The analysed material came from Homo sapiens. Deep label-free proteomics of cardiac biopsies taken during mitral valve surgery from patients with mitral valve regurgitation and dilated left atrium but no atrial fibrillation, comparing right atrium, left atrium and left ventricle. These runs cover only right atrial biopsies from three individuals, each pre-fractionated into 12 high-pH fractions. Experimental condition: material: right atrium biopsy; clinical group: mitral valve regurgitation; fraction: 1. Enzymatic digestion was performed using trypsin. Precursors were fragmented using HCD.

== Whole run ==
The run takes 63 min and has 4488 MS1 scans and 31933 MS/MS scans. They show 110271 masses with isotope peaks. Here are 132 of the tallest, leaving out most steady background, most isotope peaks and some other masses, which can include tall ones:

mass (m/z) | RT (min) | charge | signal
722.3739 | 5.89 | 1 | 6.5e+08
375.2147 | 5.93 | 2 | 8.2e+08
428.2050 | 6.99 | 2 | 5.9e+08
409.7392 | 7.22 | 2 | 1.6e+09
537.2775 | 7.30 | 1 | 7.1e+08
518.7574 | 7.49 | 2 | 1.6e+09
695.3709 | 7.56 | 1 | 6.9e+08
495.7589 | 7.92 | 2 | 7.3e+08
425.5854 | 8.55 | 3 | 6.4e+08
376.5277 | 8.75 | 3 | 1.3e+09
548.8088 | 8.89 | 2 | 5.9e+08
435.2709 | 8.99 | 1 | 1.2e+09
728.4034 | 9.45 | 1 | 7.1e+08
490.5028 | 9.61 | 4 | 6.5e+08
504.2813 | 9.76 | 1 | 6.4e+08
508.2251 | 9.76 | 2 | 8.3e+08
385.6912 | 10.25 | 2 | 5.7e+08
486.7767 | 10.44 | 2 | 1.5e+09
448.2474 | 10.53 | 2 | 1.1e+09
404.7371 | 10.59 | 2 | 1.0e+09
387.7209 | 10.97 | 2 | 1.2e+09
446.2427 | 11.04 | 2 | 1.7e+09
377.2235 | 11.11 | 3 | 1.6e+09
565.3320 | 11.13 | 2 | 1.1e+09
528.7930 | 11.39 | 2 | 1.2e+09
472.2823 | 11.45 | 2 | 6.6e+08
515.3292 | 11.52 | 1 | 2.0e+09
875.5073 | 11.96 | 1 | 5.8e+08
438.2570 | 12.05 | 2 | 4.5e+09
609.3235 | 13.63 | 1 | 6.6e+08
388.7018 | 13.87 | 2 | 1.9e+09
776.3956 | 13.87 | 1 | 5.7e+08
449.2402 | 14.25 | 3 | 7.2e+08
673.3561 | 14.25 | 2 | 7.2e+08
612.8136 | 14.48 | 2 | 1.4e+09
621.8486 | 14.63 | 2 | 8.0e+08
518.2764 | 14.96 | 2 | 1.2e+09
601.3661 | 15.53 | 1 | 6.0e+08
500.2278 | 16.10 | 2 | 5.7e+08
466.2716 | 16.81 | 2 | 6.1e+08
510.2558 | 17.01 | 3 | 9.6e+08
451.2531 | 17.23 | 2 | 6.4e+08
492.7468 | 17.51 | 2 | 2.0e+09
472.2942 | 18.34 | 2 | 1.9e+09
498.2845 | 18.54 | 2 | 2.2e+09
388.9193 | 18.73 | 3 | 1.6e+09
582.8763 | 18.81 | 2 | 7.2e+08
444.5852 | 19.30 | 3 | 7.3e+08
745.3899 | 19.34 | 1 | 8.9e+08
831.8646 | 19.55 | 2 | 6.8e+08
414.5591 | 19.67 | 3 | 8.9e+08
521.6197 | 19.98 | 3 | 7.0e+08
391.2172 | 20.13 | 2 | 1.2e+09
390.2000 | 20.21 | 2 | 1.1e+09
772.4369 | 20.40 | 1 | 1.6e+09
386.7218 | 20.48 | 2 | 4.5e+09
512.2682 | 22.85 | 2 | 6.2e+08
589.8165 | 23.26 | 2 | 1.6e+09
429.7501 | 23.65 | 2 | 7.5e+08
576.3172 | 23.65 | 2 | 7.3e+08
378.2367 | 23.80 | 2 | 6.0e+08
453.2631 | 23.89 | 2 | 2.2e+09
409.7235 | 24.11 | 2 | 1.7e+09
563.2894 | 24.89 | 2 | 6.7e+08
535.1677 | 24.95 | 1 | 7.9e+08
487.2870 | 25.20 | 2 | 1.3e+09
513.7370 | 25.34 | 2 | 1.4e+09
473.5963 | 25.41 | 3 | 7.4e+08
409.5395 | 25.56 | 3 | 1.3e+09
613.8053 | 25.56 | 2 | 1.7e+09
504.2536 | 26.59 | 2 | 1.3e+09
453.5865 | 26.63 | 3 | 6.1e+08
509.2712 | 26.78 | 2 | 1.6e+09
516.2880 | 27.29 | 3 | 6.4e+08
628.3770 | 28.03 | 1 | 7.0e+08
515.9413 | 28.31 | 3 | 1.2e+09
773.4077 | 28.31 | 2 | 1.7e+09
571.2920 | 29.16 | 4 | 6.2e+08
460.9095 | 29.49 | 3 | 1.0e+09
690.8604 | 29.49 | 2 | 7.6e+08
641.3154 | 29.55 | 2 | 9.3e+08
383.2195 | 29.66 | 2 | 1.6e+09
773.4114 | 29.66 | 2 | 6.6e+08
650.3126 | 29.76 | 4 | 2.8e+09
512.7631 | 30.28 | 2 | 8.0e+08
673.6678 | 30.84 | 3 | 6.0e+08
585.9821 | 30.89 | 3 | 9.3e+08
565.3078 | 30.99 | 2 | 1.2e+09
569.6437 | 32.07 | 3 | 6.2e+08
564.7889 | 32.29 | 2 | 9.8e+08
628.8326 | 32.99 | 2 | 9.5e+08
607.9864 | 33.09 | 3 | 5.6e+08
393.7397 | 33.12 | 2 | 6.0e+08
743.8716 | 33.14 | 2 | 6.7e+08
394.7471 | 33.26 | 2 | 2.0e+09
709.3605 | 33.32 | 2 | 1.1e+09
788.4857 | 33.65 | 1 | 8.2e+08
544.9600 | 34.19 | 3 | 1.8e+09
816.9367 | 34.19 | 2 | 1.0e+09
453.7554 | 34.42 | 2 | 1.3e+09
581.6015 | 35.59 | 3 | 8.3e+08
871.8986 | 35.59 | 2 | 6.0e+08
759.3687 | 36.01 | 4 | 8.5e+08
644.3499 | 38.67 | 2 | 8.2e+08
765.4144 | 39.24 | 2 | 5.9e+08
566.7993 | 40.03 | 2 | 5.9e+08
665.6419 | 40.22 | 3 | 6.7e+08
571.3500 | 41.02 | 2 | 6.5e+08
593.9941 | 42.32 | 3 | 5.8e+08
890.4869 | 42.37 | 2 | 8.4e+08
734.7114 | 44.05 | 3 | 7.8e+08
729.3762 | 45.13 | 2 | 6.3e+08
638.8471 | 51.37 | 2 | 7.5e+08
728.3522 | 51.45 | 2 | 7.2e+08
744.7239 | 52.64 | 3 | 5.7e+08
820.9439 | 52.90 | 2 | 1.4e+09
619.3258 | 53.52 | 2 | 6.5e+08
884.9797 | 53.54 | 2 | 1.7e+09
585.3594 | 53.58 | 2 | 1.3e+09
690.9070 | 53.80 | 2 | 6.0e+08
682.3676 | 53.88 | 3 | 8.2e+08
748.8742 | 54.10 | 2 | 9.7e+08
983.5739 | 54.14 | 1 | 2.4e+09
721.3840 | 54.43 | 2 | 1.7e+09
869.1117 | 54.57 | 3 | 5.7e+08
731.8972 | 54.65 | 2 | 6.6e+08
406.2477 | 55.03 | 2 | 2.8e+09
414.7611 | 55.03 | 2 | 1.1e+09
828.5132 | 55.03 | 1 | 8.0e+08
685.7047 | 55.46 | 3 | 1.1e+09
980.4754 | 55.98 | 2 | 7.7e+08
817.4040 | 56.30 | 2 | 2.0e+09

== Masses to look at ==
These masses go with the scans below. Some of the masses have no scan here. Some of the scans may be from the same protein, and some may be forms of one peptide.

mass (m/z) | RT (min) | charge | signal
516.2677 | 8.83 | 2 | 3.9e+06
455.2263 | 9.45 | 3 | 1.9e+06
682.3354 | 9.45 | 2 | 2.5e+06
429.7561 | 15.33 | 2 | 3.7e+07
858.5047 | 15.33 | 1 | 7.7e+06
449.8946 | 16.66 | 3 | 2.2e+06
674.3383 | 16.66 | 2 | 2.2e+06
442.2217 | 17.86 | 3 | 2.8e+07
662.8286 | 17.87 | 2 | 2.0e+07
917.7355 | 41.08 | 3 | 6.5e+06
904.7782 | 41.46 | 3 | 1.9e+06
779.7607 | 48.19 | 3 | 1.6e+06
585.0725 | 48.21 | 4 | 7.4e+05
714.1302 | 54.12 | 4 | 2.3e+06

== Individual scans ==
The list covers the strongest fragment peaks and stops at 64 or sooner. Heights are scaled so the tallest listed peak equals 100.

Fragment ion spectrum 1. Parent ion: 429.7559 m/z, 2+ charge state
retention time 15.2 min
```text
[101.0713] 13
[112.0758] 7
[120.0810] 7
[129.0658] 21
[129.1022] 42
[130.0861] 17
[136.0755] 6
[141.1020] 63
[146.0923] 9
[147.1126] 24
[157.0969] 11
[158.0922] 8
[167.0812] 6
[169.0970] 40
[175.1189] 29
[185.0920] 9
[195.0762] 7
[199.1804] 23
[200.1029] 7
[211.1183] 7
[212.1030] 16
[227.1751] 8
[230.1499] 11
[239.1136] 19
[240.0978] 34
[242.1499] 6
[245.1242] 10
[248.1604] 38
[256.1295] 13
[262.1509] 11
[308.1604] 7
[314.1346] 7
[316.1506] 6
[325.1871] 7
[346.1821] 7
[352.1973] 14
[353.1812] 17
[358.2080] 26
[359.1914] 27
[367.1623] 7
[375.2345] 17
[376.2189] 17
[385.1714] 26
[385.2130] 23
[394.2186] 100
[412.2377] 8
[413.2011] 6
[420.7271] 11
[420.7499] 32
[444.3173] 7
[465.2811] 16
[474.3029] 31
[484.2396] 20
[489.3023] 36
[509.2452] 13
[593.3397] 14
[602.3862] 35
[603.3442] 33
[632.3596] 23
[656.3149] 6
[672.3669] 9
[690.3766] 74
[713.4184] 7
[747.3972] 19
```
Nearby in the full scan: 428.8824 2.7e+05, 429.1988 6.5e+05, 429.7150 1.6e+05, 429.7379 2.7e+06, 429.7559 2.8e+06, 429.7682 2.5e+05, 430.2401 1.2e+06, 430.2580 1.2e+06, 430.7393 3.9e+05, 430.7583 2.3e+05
Best hit: QQLLQTK
Probability correct: 0.99
Runners-up: none in contention
Marked peaks:
  147.11 y1 +K
  248.16 y2 +T
  376.22 y3 +Q
  489.30 y4 +L
  602.39 y5 +L
  129.10 y1-18
  130.09 y1-17
  230.15 y2-18
  358.21 y3-18
  359.19 y3-17
  713.42 y6-17
  239.11 b2-18
  240.10 b2-17
  352.20 b3-18
  353.18 b3-17
  465.28 b4-18
  593.34 b5-18
  101.07 a1
  420.75 p-18^2+

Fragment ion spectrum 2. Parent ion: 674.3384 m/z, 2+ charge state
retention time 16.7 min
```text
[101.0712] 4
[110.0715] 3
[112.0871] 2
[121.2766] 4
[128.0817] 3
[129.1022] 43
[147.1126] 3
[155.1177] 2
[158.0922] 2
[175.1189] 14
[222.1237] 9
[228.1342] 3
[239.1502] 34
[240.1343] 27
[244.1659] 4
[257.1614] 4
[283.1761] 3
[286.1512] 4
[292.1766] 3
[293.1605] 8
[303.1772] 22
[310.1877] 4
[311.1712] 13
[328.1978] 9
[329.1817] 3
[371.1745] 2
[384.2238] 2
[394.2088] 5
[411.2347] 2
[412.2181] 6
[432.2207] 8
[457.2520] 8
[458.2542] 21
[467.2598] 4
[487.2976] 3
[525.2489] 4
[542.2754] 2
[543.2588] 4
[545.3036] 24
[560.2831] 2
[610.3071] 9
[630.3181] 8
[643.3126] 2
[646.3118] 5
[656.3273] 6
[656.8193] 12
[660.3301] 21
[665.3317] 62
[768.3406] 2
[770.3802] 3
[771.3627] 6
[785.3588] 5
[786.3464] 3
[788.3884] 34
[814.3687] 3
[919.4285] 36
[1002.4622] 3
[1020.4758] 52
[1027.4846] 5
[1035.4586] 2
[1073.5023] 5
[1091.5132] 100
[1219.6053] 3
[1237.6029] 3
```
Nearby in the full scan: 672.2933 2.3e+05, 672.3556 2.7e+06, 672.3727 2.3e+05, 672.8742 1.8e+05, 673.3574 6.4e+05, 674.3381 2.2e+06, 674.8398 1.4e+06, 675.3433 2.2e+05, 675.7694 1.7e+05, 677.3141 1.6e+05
Best hit: QKATMQDLEQR
Probability correct: 0.99
Runners-up: none in contention
Marked peaks:
  175.12 y1 +R
  303.18 y2 +Q
  432.22 y3 +E
  545.30 y4 +L
  660.33 y5 +D
  788.39 y6 +Q
  919.43 y7 +M
  1020.48 y8 +T
  1091.51 y9 +A
  1219.61 y10 +K
  610.31 y10^2+
  257.16 b2 +QK
  328.20 b3 +A
  560.28 b5 +TM
  158.09 y1-17
  286.15 y2-17
  770.38 y6-18
  771.36 y6-17
  1002.46 y8-18
  1073.50 y9-18
  239.15 b2-18
  240.13 b2-17
  310.19 b3-18
  311.17 b3-17
  411.23 b4-18
  412.22 b4-17
  542.28 b5-18
  543.26 b5-17
  785.36 b7-18
  786.35 b7-17
  1027.48 b9-18
  101.07 a1
  665.33 p-18^2+
  112.09 imm. R-17

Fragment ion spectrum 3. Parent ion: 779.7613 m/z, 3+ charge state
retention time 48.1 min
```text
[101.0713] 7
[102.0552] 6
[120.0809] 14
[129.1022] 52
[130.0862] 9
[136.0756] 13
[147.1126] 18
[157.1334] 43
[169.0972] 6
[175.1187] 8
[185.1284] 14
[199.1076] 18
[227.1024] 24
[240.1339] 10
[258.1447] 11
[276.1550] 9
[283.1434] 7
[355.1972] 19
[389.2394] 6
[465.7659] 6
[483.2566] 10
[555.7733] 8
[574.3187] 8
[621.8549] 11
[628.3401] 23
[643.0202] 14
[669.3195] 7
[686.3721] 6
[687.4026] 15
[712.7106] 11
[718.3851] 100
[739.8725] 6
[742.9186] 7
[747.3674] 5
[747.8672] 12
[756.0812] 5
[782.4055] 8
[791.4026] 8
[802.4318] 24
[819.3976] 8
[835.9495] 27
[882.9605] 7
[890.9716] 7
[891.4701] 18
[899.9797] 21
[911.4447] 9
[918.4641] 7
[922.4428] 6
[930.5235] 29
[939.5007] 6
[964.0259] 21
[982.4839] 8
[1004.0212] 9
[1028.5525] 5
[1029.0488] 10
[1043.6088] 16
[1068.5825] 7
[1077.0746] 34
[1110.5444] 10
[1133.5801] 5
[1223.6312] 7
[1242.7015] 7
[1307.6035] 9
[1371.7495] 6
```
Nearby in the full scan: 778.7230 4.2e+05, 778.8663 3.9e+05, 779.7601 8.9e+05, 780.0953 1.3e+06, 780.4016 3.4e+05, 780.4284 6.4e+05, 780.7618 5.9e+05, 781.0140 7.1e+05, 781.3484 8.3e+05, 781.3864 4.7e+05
Best hit: ALPEKQGEIEAQIKDLGQLEK
Probability correct: 0.99
Runners-up: none in contention
Marked peaks:
  147.11 y1 +K
  276.16 y2 +E
  389.24 y3 +L
  574.32 y5 +GQ
  687.40 y6 +L
  802.43 y7 +D
  930.52 y8 +K
  465.77 y8^2+
  1043.61 y9 +I
  1242.70 y11 +AQ
  621.85 y11^2+
  1371.75 y12 +E
  686.37 y12^2+
  742.92 y13^2+ +I
  835.95 y15^2+ +GE
  899.98 y16^2+ +Q
  964.03 y17^2+ +K
  1028.55 y18^2+ +E
  1077.07 y19^2+ +P
  718.39 y19^3+
  756.08 y20^3+ +L
  185.13 b2 +AL
  129.10 y1-18
  130.09 y1-17
  258.14 y2-18
  890.97 y16-18^2+
  891.47 y16-17^2+
  157.13 a2
  199.11 PE-28 internal
  227.10 PE internal
  355.20 PEK internal
  483.26 PEKQ internal
  669.32 PEKQGE internal
  101.07 imm. Q
  102.06 imm. E
  1029.05 y18^2+ M+1

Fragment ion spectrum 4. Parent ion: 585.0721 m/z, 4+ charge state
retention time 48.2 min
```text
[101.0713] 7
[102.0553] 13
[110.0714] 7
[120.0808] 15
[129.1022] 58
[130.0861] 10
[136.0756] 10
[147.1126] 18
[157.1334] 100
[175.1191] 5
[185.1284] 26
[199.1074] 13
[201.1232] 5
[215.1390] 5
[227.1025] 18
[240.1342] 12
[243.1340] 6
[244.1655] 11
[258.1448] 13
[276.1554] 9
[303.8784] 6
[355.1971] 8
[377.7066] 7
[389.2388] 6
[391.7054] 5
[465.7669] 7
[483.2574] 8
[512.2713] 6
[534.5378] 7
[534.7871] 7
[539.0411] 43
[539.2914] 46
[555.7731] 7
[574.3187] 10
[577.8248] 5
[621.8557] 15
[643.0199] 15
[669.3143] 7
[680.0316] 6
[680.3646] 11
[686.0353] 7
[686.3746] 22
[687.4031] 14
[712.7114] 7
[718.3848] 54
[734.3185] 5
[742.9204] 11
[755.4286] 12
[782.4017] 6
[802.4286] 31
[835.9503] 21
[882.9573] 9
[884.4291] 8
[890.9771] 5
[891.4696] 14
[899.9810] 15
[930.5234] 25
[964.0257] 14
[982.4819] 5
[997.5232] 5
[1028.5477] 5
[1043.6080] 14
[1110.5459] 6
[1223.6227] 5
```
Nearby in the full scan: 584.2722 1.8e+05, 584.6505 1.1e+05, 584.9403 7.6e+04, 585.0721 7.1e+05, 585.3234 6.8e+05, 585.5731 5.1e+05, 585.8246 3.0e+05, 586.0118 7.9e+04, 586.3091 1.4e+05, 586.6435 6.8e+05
Same neutral mass as scan 3, in a different charge state and at about the same time. Recurring here: scan 3's y11^2+, y12^2+, y13^2+, y15^2+, y16^2+, y17^2+, y18^2+ and y19^3+.
Best hit: ALPEKQGEIEAQIKDLGQLEK
Probability correct: 0.99
Runners-up: none in contention
Marked peaks:
  147.11 y1 +K
  276.16 y2 +E
  389.24 y3 +L
  574.32 y5 +GQ
  687.40 y6 +L
  802.43 y7 +D
  930.52 y8 +K
  465.77 y8^2+
  1043.61 y9 +I
  621.86 y11^2+ +AQ
  686.37 y12^2+ +E
  742.92 y13^2+ +I
  835.95 y15^2+ +GE
  899.98 y16^2+ +Q
  964.03 y17^2+ +K
  643.02 y17^3+
  1028.55 y18^2+ +E
  686.04 y18^3+
  718.38 y19^3+ +P
  539.04 y19^4+
  185.13 b2 +AL
  129.10 y1-18
  130.09 y1-17
  258.14 y2-18
  577.82 y10-17^2+
  890.98 y16-18^2+
  891.47 y16-17^2+
  157.13 a2
  199.11 PE-28 internal
  215.14 EI-28 internal
  227.10 PE internal
  243.13 EI internal
  355.20 PEK internal
  483.26 PEKQ internal
  669.31 PEKQGE internal
  101.07 imm. Q
  102.06 imm. E
  539.29 y19^4+ M+1

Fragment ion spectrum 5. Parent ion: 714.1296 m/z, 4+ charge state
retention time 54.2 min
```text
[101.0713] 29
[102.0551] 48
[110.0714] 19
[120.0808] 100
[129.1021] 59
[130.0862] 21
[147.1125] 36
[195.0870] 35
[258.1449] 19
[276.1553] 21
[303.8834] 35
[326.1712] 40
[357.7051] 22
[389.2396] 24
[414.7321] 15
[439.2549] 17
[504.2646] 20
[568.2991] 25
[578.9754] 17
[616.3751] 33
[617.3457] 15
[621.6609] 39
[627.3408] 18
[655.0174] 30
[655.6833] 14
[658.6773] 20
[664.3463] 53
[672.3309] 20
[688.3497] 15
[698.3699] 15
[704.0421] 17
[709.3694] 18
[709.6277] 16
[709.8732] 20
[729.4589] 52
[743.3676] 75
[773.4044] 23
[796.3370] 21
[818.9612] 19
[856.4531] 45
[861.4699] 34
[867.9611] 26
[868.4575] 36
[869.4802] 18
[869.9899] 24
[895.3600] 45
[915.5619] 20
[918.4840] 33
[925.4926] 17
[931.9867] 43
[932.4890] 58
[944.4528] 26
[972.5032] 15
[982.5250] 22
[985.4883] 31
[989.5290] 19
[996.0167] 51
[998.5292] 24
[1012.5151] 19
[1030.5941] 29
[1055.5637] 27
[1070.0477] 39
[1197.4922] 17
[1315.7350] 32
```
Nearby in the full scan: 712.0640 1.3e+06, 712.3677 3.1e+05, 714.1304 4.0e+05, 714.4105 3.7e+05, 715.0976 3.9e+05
Best hit: VSEREAALEETHRLLQQFPLDLEK picked at isotope +2
Probability correct: 0.99
Runners-up: none in contention
Marked peaks:
  147.11 y1 +K
  276.16 y2 +E
  389.24 y3 +L
  504.26 y4 +D
  617.35 y5 +L
  357.71 y6^2+ +P
  861.47 y7 +F
  989.53 y8 +Q
  818.96 y13^2+
  869.48 y14^2+ +T
  998.53 y16^2+ +EE
  672.33 b6
  743.37 b7 +A
  856.45 b8 +L
  985.49 b9 +E
  867.96 b15^2+
  578.98 b15^3+
  931.99 b16^2+ +Q
  621.66 b16^3+
  996.02 b17^2+ +Q
  664.35 b17^3+
  129.10 y1-18
  130.09 y1-17
  258.14 y2-18
  972.50 y8-17
  925.49 y15-17^2+
  709.37 p-17^4+
  326.17 PLD internal
  439.25 PLDL internal
  568.30 PLDLE internal
  101.07 imm. Q
  102.06 imm. E
  110.07 imm. H
  120.08 imm. F
  868.46 b15^2+ M+1
  932.49 b16^2+ M+1

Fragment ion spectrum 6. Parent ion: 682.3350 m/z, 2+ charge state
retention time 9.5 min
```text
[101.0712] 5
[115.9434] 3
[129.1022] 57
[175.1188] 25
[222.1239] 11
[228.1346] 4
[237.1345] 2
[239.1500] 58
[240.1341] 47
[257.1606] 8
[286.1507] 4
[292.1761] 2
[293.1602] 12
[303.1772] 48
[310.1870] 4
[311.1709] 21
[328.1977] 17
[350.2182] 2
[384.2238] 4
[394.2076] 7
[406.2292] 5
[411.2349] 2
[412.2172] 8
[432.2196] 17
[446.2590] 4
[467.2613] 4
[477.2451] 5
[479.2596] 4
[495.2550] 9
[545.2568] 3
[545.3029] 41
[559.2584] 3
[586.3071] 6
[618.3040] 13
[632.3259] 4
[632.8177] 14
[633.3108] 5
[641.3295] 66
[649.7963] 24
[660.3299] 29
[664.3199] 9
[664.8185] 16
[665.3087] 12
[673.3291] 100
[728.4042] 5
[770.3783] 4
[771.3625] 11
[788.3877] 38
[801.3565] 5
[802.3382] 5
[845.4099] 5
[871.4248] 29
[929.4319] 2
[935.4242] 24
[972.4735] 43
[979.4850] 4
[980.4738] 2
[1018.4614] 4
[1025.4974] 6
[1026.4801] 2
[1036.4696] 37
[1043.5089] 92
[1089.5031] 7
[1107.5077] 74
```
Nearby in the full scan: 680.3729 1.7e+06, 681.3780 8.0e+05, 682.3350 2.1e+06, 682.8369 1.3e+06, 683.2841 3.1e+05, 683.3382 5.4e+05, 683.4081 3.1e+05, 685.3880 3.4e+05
Compared with scan 2, the neutral mass is about 15.99 Da heavier. Shared peaks include that scan's b2, b3, y1, y2, y3, y4, y5 and y6. Moved by the same mass, divided by the ion's charge: scan 2's y7 to 935.42, y8 to 1036.47, y9 to 1107.51, y10^2+ to 618.30.
Best hit: QKATM(ox)QDLEQR
Probability correct: 0.99
Runners-up: none in contention
Marked peaks:
  175.12 y1 +R
  303.18 y2 +Q
  432.22 y3 +E
  545.30 y4 +L
  660.33 y5 +D
  788.39 y6 +Q
  935.42 y7 +M(ox)
  1036.47 y8 +T
  1107.51 y9 +A
  618.30 y10^2+ +K
  257.16 b2 +QK
  328.20 b3 +A
  286.15 y2-17
  770.38 y6-18
  771.36 y6-17
  871.42 y7-64
  972.47 y8-64
  1018.46 y8-18
  1043.51 y9-64
  1089.50 y9-18
  545.26 y9-18^2+
  586.31 y10-64^2+
  239.15 b2-18
  240.13 b2-17
  310.19 b3-18
  311.17 b3-17
  411.23 b4-18
  412.22 b4-17
  559.26 b5-17
  801.36 b7-18
  802.34 b7-17
  101.07 a1
  673.33 p-18^2+

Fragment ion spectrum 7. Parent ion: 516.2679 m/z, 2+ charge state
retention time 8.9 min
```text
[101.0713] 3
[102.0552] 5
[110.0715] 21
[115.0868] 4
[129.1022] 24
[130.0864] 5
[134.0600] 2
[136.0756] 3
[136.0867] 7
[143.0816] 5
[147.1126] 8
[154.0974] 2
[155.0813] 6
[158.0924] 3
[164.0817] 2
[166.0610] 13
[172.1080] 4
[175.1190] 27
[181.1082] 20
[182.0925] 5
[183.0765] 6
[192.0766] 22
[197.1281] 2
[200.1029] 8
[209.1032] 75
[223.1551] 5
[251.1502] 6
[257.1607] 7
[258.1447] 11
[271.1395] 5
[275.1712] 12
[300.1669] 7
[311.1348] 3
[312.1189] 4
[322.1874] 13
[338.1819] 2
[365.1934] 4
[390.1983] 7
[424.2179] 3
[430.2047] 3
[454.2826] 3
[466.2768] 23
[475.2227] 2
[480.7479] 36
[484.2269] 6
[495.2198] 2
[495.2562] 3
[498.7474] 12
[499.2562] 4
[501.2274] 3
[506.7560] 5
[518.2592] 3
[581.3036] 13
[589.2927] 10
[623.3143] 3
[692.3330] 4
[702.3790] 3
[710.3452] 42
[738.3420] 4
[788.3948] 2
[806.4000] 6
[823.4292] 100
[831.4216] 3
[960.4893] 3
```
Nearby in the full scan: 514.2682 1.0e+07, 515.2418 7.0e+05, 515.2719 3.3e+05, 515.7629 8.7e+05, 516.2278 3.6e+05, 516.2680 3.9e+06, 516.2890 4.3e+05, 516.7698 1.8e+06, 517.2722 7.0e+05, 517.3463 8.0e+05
Best hit: AHLEDKYR
Probability correct: 0.99
Runners-up: none in contention
Marked peaks:
  175.12 y1 +R
  338.18 y2 +Y
  466.28 y3 +K
  581.30 y4 +D
  710.35 y5 +E
  823.43 y6 +L
  960.49 y7 +H
  480.75 y7^2+
  209.10 b2 +AH
  322.19 b3 +L
  158.09 y1-17
  692.33 y5-18
  806.40 y6-17
  181.11 a2
  223.16 HL-28 internal
  251.15 HL internal
  495.22 HLED internal
  102.06 imm. E
  110.07 imm. H
  136.08 imm. Y

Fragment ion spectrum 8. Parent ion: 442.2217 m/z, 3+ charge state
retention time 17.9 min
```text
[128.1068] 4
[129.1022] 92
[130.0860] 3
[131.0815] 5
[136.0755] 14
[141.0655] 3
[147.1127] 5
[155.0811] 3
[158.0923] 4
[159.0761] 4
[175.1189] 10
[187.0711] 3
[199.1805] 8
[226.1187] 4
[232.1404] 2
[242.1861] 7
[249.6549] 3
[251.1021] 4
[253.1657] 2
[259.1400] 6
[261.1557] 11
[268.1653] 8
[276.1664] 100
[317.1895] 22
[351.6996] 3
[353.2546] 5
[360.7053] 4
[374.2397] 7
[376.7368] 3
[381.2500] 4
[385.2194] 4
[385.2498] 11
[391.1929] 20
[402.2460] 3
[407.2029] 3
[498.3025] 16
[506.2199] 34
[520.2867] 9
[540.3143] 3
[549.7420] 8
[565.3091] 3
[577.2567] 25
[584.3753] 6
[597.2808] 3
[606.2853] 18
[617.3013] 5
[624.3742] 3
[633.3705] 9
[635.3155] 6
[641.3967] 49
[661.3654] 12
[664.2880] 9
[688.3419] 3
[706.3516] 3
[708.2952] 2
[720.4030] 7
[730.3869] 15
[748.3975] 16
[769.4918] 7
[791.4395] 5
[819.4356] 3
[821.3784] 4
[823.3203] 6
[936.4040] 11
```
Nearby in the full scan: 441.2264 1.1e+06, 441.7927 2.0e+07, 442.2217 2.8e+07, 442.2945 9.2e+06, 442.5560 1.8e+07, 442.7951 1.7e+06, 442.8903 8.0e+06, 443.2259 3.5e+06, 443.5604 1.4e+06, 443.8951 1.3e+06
Best hit: LLRDYSADDTR
Probability correct: 0.99
Runners-up: none in contention
Marked peaks:
  175.12 y1 +R
  276.17 y2 +T
  391.19 y3 +D
  506.22 y4 +D
  577.26 y5 +A
  664.29 y6 +S
  549.74 y9^2+ +RDY
  606.29 y10^2+ +L
  498.30 b4
  249.65 b4^2+
  661.37 b5 +Y
  748.40 b6 +S
  819.44 b7 +A
  158.09 y1-17
  259.14 y2-17
  597.28 y10-18^2+
  730.39 b6-18
  199.18 a2
  633.37 a5
  720.40 a6
  791.44 a7
  131.08 SA-28 internal
  141.07 SA-18 internal
  159.08 SA internal
  187.07 AD internal
  251.10 YS internal
  385.22 LRD internal
  136.08 imm. Y

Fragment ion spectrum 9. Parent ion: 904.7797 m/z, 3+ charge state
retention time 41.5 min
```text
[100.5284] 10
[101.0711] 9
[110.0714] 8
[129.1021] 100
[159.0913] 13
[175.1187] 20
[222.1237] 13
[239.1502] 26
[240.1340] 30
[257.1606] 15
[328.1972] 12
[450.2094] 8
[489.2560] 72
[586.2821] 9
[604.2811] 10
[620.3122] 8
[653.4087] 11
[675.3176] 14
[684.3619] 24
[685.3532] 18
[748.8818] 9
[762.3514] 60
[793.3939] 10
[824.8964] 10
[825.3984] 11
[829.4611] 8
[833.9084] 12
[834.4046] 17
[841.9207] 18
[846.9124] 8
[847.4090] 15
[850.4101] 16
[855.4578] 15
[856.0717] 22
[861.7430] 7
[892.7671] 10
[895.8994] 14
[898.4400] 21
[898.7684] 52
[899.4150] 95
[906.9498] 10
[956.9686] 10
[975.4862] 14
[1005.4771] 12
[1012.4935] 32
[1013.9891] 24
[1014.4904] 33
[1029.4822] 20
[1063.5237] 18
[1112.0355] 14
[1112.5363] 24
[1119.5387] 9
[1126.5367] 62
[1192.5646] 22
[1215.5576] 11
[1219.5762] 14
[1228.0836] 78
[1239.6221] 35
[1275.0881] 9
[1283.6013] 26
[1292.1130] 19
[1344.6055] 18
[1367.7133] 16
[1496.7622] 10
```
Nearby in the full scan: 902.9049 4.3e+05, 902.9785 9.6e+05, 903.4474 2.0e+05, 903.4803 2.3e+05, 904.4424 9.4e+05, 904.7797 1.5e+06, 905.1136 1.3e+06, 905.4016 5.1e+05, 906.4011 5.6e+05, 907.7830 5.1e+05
Best hit: KQAEEVNTEWEKLNLHSADWQR picked at isotope +1
Probability correct: 0.99
Runners-up: none in contention
Marked peaks:
  175.12 y1 +R
  489.26 y3 +WQ
  604.28 y4 +D
  675.32 y5 +A
  762.35 y6 +S
  899.42 y7 +H
  450.21 y7^2+
  1012.49 y8 +L
  1126.54 y9 +N
  1239.62 y10 +L
  620.31 y10^2+
  1367.71 y11 +K
  684.36 y11^2+
  1496.76 y12 +E
  748.88 y12^2+
  841.92 y13^2+ +W
  956.97 y15^2+ +TE
  1013.99 y16^2+ +N
  1063.52 y17^2+ +V
  1192.56 y19^2+ +EE
  1228.08 y20^2+ +A
  1292.11 y21^2+ +Q
  861.74 y21^3+
  257.16 b2 +KQ
  328.20 b3 +A
  586.28 b5 +EE
  685.35 b6 +V
  1029.48 b9 +NTE
  1215.56 b10 +W
  1344.61 b11 +E
  793.39 b13^2+ +KL
  850.41 b14^2+ +N
  906.95 b15^2+ +L
  975.49 b16^2+ +H
  1112.04 b19^2+ +SAD
  1005.48 y16-17^2+
  1119.54 y18-17^2+
  1219.58 y20-17^2+
  1283.60 y21-17^2+
  239.15 b2-18
  240.13 b2-17
  898.44 p-18^3+
  898.77 p-17^3+
  101.07 imm. Q
  110.07 imm. H
  159.09 imm. W
  1014.49 y16^2+ M+1
  1112.54 b19^2+ M+1

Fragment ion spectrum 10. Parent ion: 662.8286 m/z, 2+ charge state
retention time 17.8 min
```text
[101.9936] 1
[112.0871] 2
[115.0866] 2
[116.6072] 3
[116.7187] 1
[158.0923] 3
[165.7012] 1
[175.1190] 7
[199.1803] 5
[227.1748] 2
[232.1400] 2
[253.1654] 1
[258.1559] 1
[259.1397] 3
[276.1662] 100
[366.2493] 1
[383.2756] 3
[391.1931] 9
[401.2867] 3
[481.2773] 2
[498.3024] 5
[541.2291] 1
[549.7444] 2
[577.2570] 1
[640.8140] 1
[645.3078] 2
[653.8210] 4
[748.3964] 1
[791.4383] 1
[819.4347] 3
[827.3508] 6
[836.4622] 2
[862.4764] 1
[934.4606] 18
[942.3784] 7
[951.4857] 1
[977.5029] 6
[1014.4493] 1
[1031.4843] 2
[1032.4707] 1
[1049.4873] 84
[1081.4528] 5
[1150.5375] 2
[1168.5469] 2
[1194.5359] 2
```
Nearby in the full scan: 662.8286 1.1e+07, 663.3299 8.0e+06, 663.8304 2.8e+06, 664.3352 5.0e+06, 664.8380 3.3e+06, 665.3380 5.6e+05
The same neutral mass as scan 8, in a different charge state and at about the same time. Shared peaks include that scan's b4, b6, b7, y1, y2, y3, y5 and y9^2+.
Best hit: LLRDYSADDTR
Probability correct: 0.99
Runners-up: none in contention
Marked peaks:
  175.12 y1 +R
  276.17 y2 +T
  391.19 y3 +D
  577.26 y5 +AD
  827.35 y7 +YS
  942.38 y8 +D
  549.74 y9^2+ +R
  227.17 b2 +LL
  383.28 b3 +R
  498.30 b4 +D
  748.40 b6 +YS
  819.43 b7 +A
  934.46 b8 +D
  1049.49 b9 +D
  1150.54 b10 +T
  158.09 y1-17
  258.16 y2-18
  259.14 y2-17
  1081.45 y9-17
  541.23 y9-17^2+
  1194.54 y10-17
  366.25 b3-17
  481.28 b4-17
  1031.48 b9-18
  1032.47 b9-17
  199.18 a2
  791.44 a7
  653.82 p-18^2+
  112.09 imm. R-17

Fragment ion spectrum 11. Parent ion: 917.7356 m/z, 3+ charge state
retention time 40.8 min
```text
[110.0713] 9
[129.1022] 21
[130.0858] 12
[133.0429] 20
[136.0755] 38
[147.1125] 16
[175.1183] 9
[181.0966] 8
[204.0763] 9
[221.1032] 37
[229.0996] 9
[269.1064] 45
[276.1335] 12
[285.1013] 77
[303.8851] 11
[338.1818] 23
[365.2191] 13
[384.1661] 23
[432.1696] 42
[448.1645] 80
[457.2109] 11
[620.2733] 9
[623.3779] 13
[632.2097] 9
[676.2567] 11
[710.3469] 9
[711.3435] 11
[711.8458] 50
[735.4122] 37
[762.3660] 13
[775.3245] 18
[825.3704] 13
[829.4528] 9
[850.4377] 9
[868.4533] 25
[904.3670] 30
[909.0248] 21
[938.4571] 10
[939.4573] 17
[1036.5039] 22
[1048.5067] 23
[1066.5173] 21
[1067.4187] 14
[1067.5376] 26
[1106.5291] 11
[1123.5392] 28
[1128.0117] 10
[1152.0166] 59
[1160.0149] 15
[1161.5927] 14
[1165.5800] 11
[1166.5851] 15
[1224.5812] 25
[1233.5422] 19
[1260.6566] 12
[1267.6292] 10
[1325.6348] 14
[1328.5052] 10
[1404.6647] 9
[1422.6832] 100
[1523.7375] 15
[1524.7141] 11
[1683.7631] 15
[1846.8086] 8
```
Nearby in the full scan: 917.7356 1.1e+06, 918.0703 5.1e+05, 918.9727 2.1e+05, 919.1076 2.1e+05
Best hit: M(ox)HYPMVEYC(cam)TPTTSGEDVRDFAK picked at isotope +1
Probability correct: 0.90
Runners-up: MHYPM(ox)VEYC(cam)TPTTSGEDVRDFAK picked at isotope +1 [0.05]
Marked peaks (top candidate):
  147.11 y1 +K
  365.22 y3 +FA
  735.41 y6 +VRD
  850.44 y7 +D
  1036.50 y9 +GE
  1123.54 y10 +S
  1224.58 y11 +T
  1325.63 y12 +T
  1422.68 y13 +P
  711.85 y13^2+
  1523.74 y14 +T
  762.37 y14^2+
  1683.76 y15 +C(cam)
  1846.81 y16 +Y
  1152.02 y20^2+
  1233.54 y21^2+ +Y
  285.10 b2 +M(ox)H
  448.16 b3 +Y
  676.26 b5 +PM
  775.32 b6 +V
  904.37 b7 +E
  1328.51 b10 +YC(cam)T
  129.10 y1-18
  130.09 y1-17
  1404.66 y13-18
  221.10 b2-64
  384.17 b3-64
  229.10 PM internal
  457.21 PMVE internal
  620.27 PMVEY internal
  110.07 imm. H
  133.04 imm. C(cam)
  136.08 imm. Y

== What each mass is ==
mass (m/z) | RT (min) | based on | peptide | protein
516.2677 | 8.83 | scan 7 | AHLEDKYR | DMD
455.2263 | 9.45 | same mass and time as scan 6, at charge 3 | QKATM(ox)QDLEQR | DMD
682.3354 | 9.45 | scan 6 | QKATM(ox)QDLEQR | DMD
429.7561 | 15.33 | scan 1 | QQLLQTK | DMD
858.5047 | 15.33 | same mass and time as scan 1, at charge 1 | QQLLQTK | DMD
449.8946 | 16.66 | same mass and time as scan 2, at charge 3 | QKATMQDLEQR | DMD
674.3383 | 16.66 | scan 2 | QKATMQDLEQR | DMD
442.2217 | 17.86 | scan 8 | LLRDYSADDTR | DMD
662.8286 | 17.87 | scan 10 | LLRDYSADDTR | DMD
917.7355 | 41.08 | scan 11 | M(ox)HYPMVEYC(cam)TPTTSGEDVRDFAK picked at isotope +1 (site uncertain) | DMD
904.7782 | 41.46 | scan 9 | KQAEEVNTEWEKLNLHSADWQR picked at isotope +1 | DMD
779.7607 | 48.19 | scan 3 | ALPEKQGEIEAQIKDLGQLEK | DMD
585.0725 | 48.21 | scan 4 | ALPEKQGEIEAQIKDLGQLEK | DMD
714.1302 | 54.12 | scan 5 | VSEREAALEETHRLLQQFPLDLEK picked at isotope +2 | DMD

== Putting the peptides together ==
- Scans 1, 2, 3, 4, 5, 6, 7, 8, 9, 10 and 11: 8 peptides of Dystrophin (DMD, P11532). These scans cover residues 1851-1857, 2308-2328, 2513-2523, 2647-2657, 2677-2700, 2906-2927, 3209-3216 and 3352-3374 of its 3685 residues.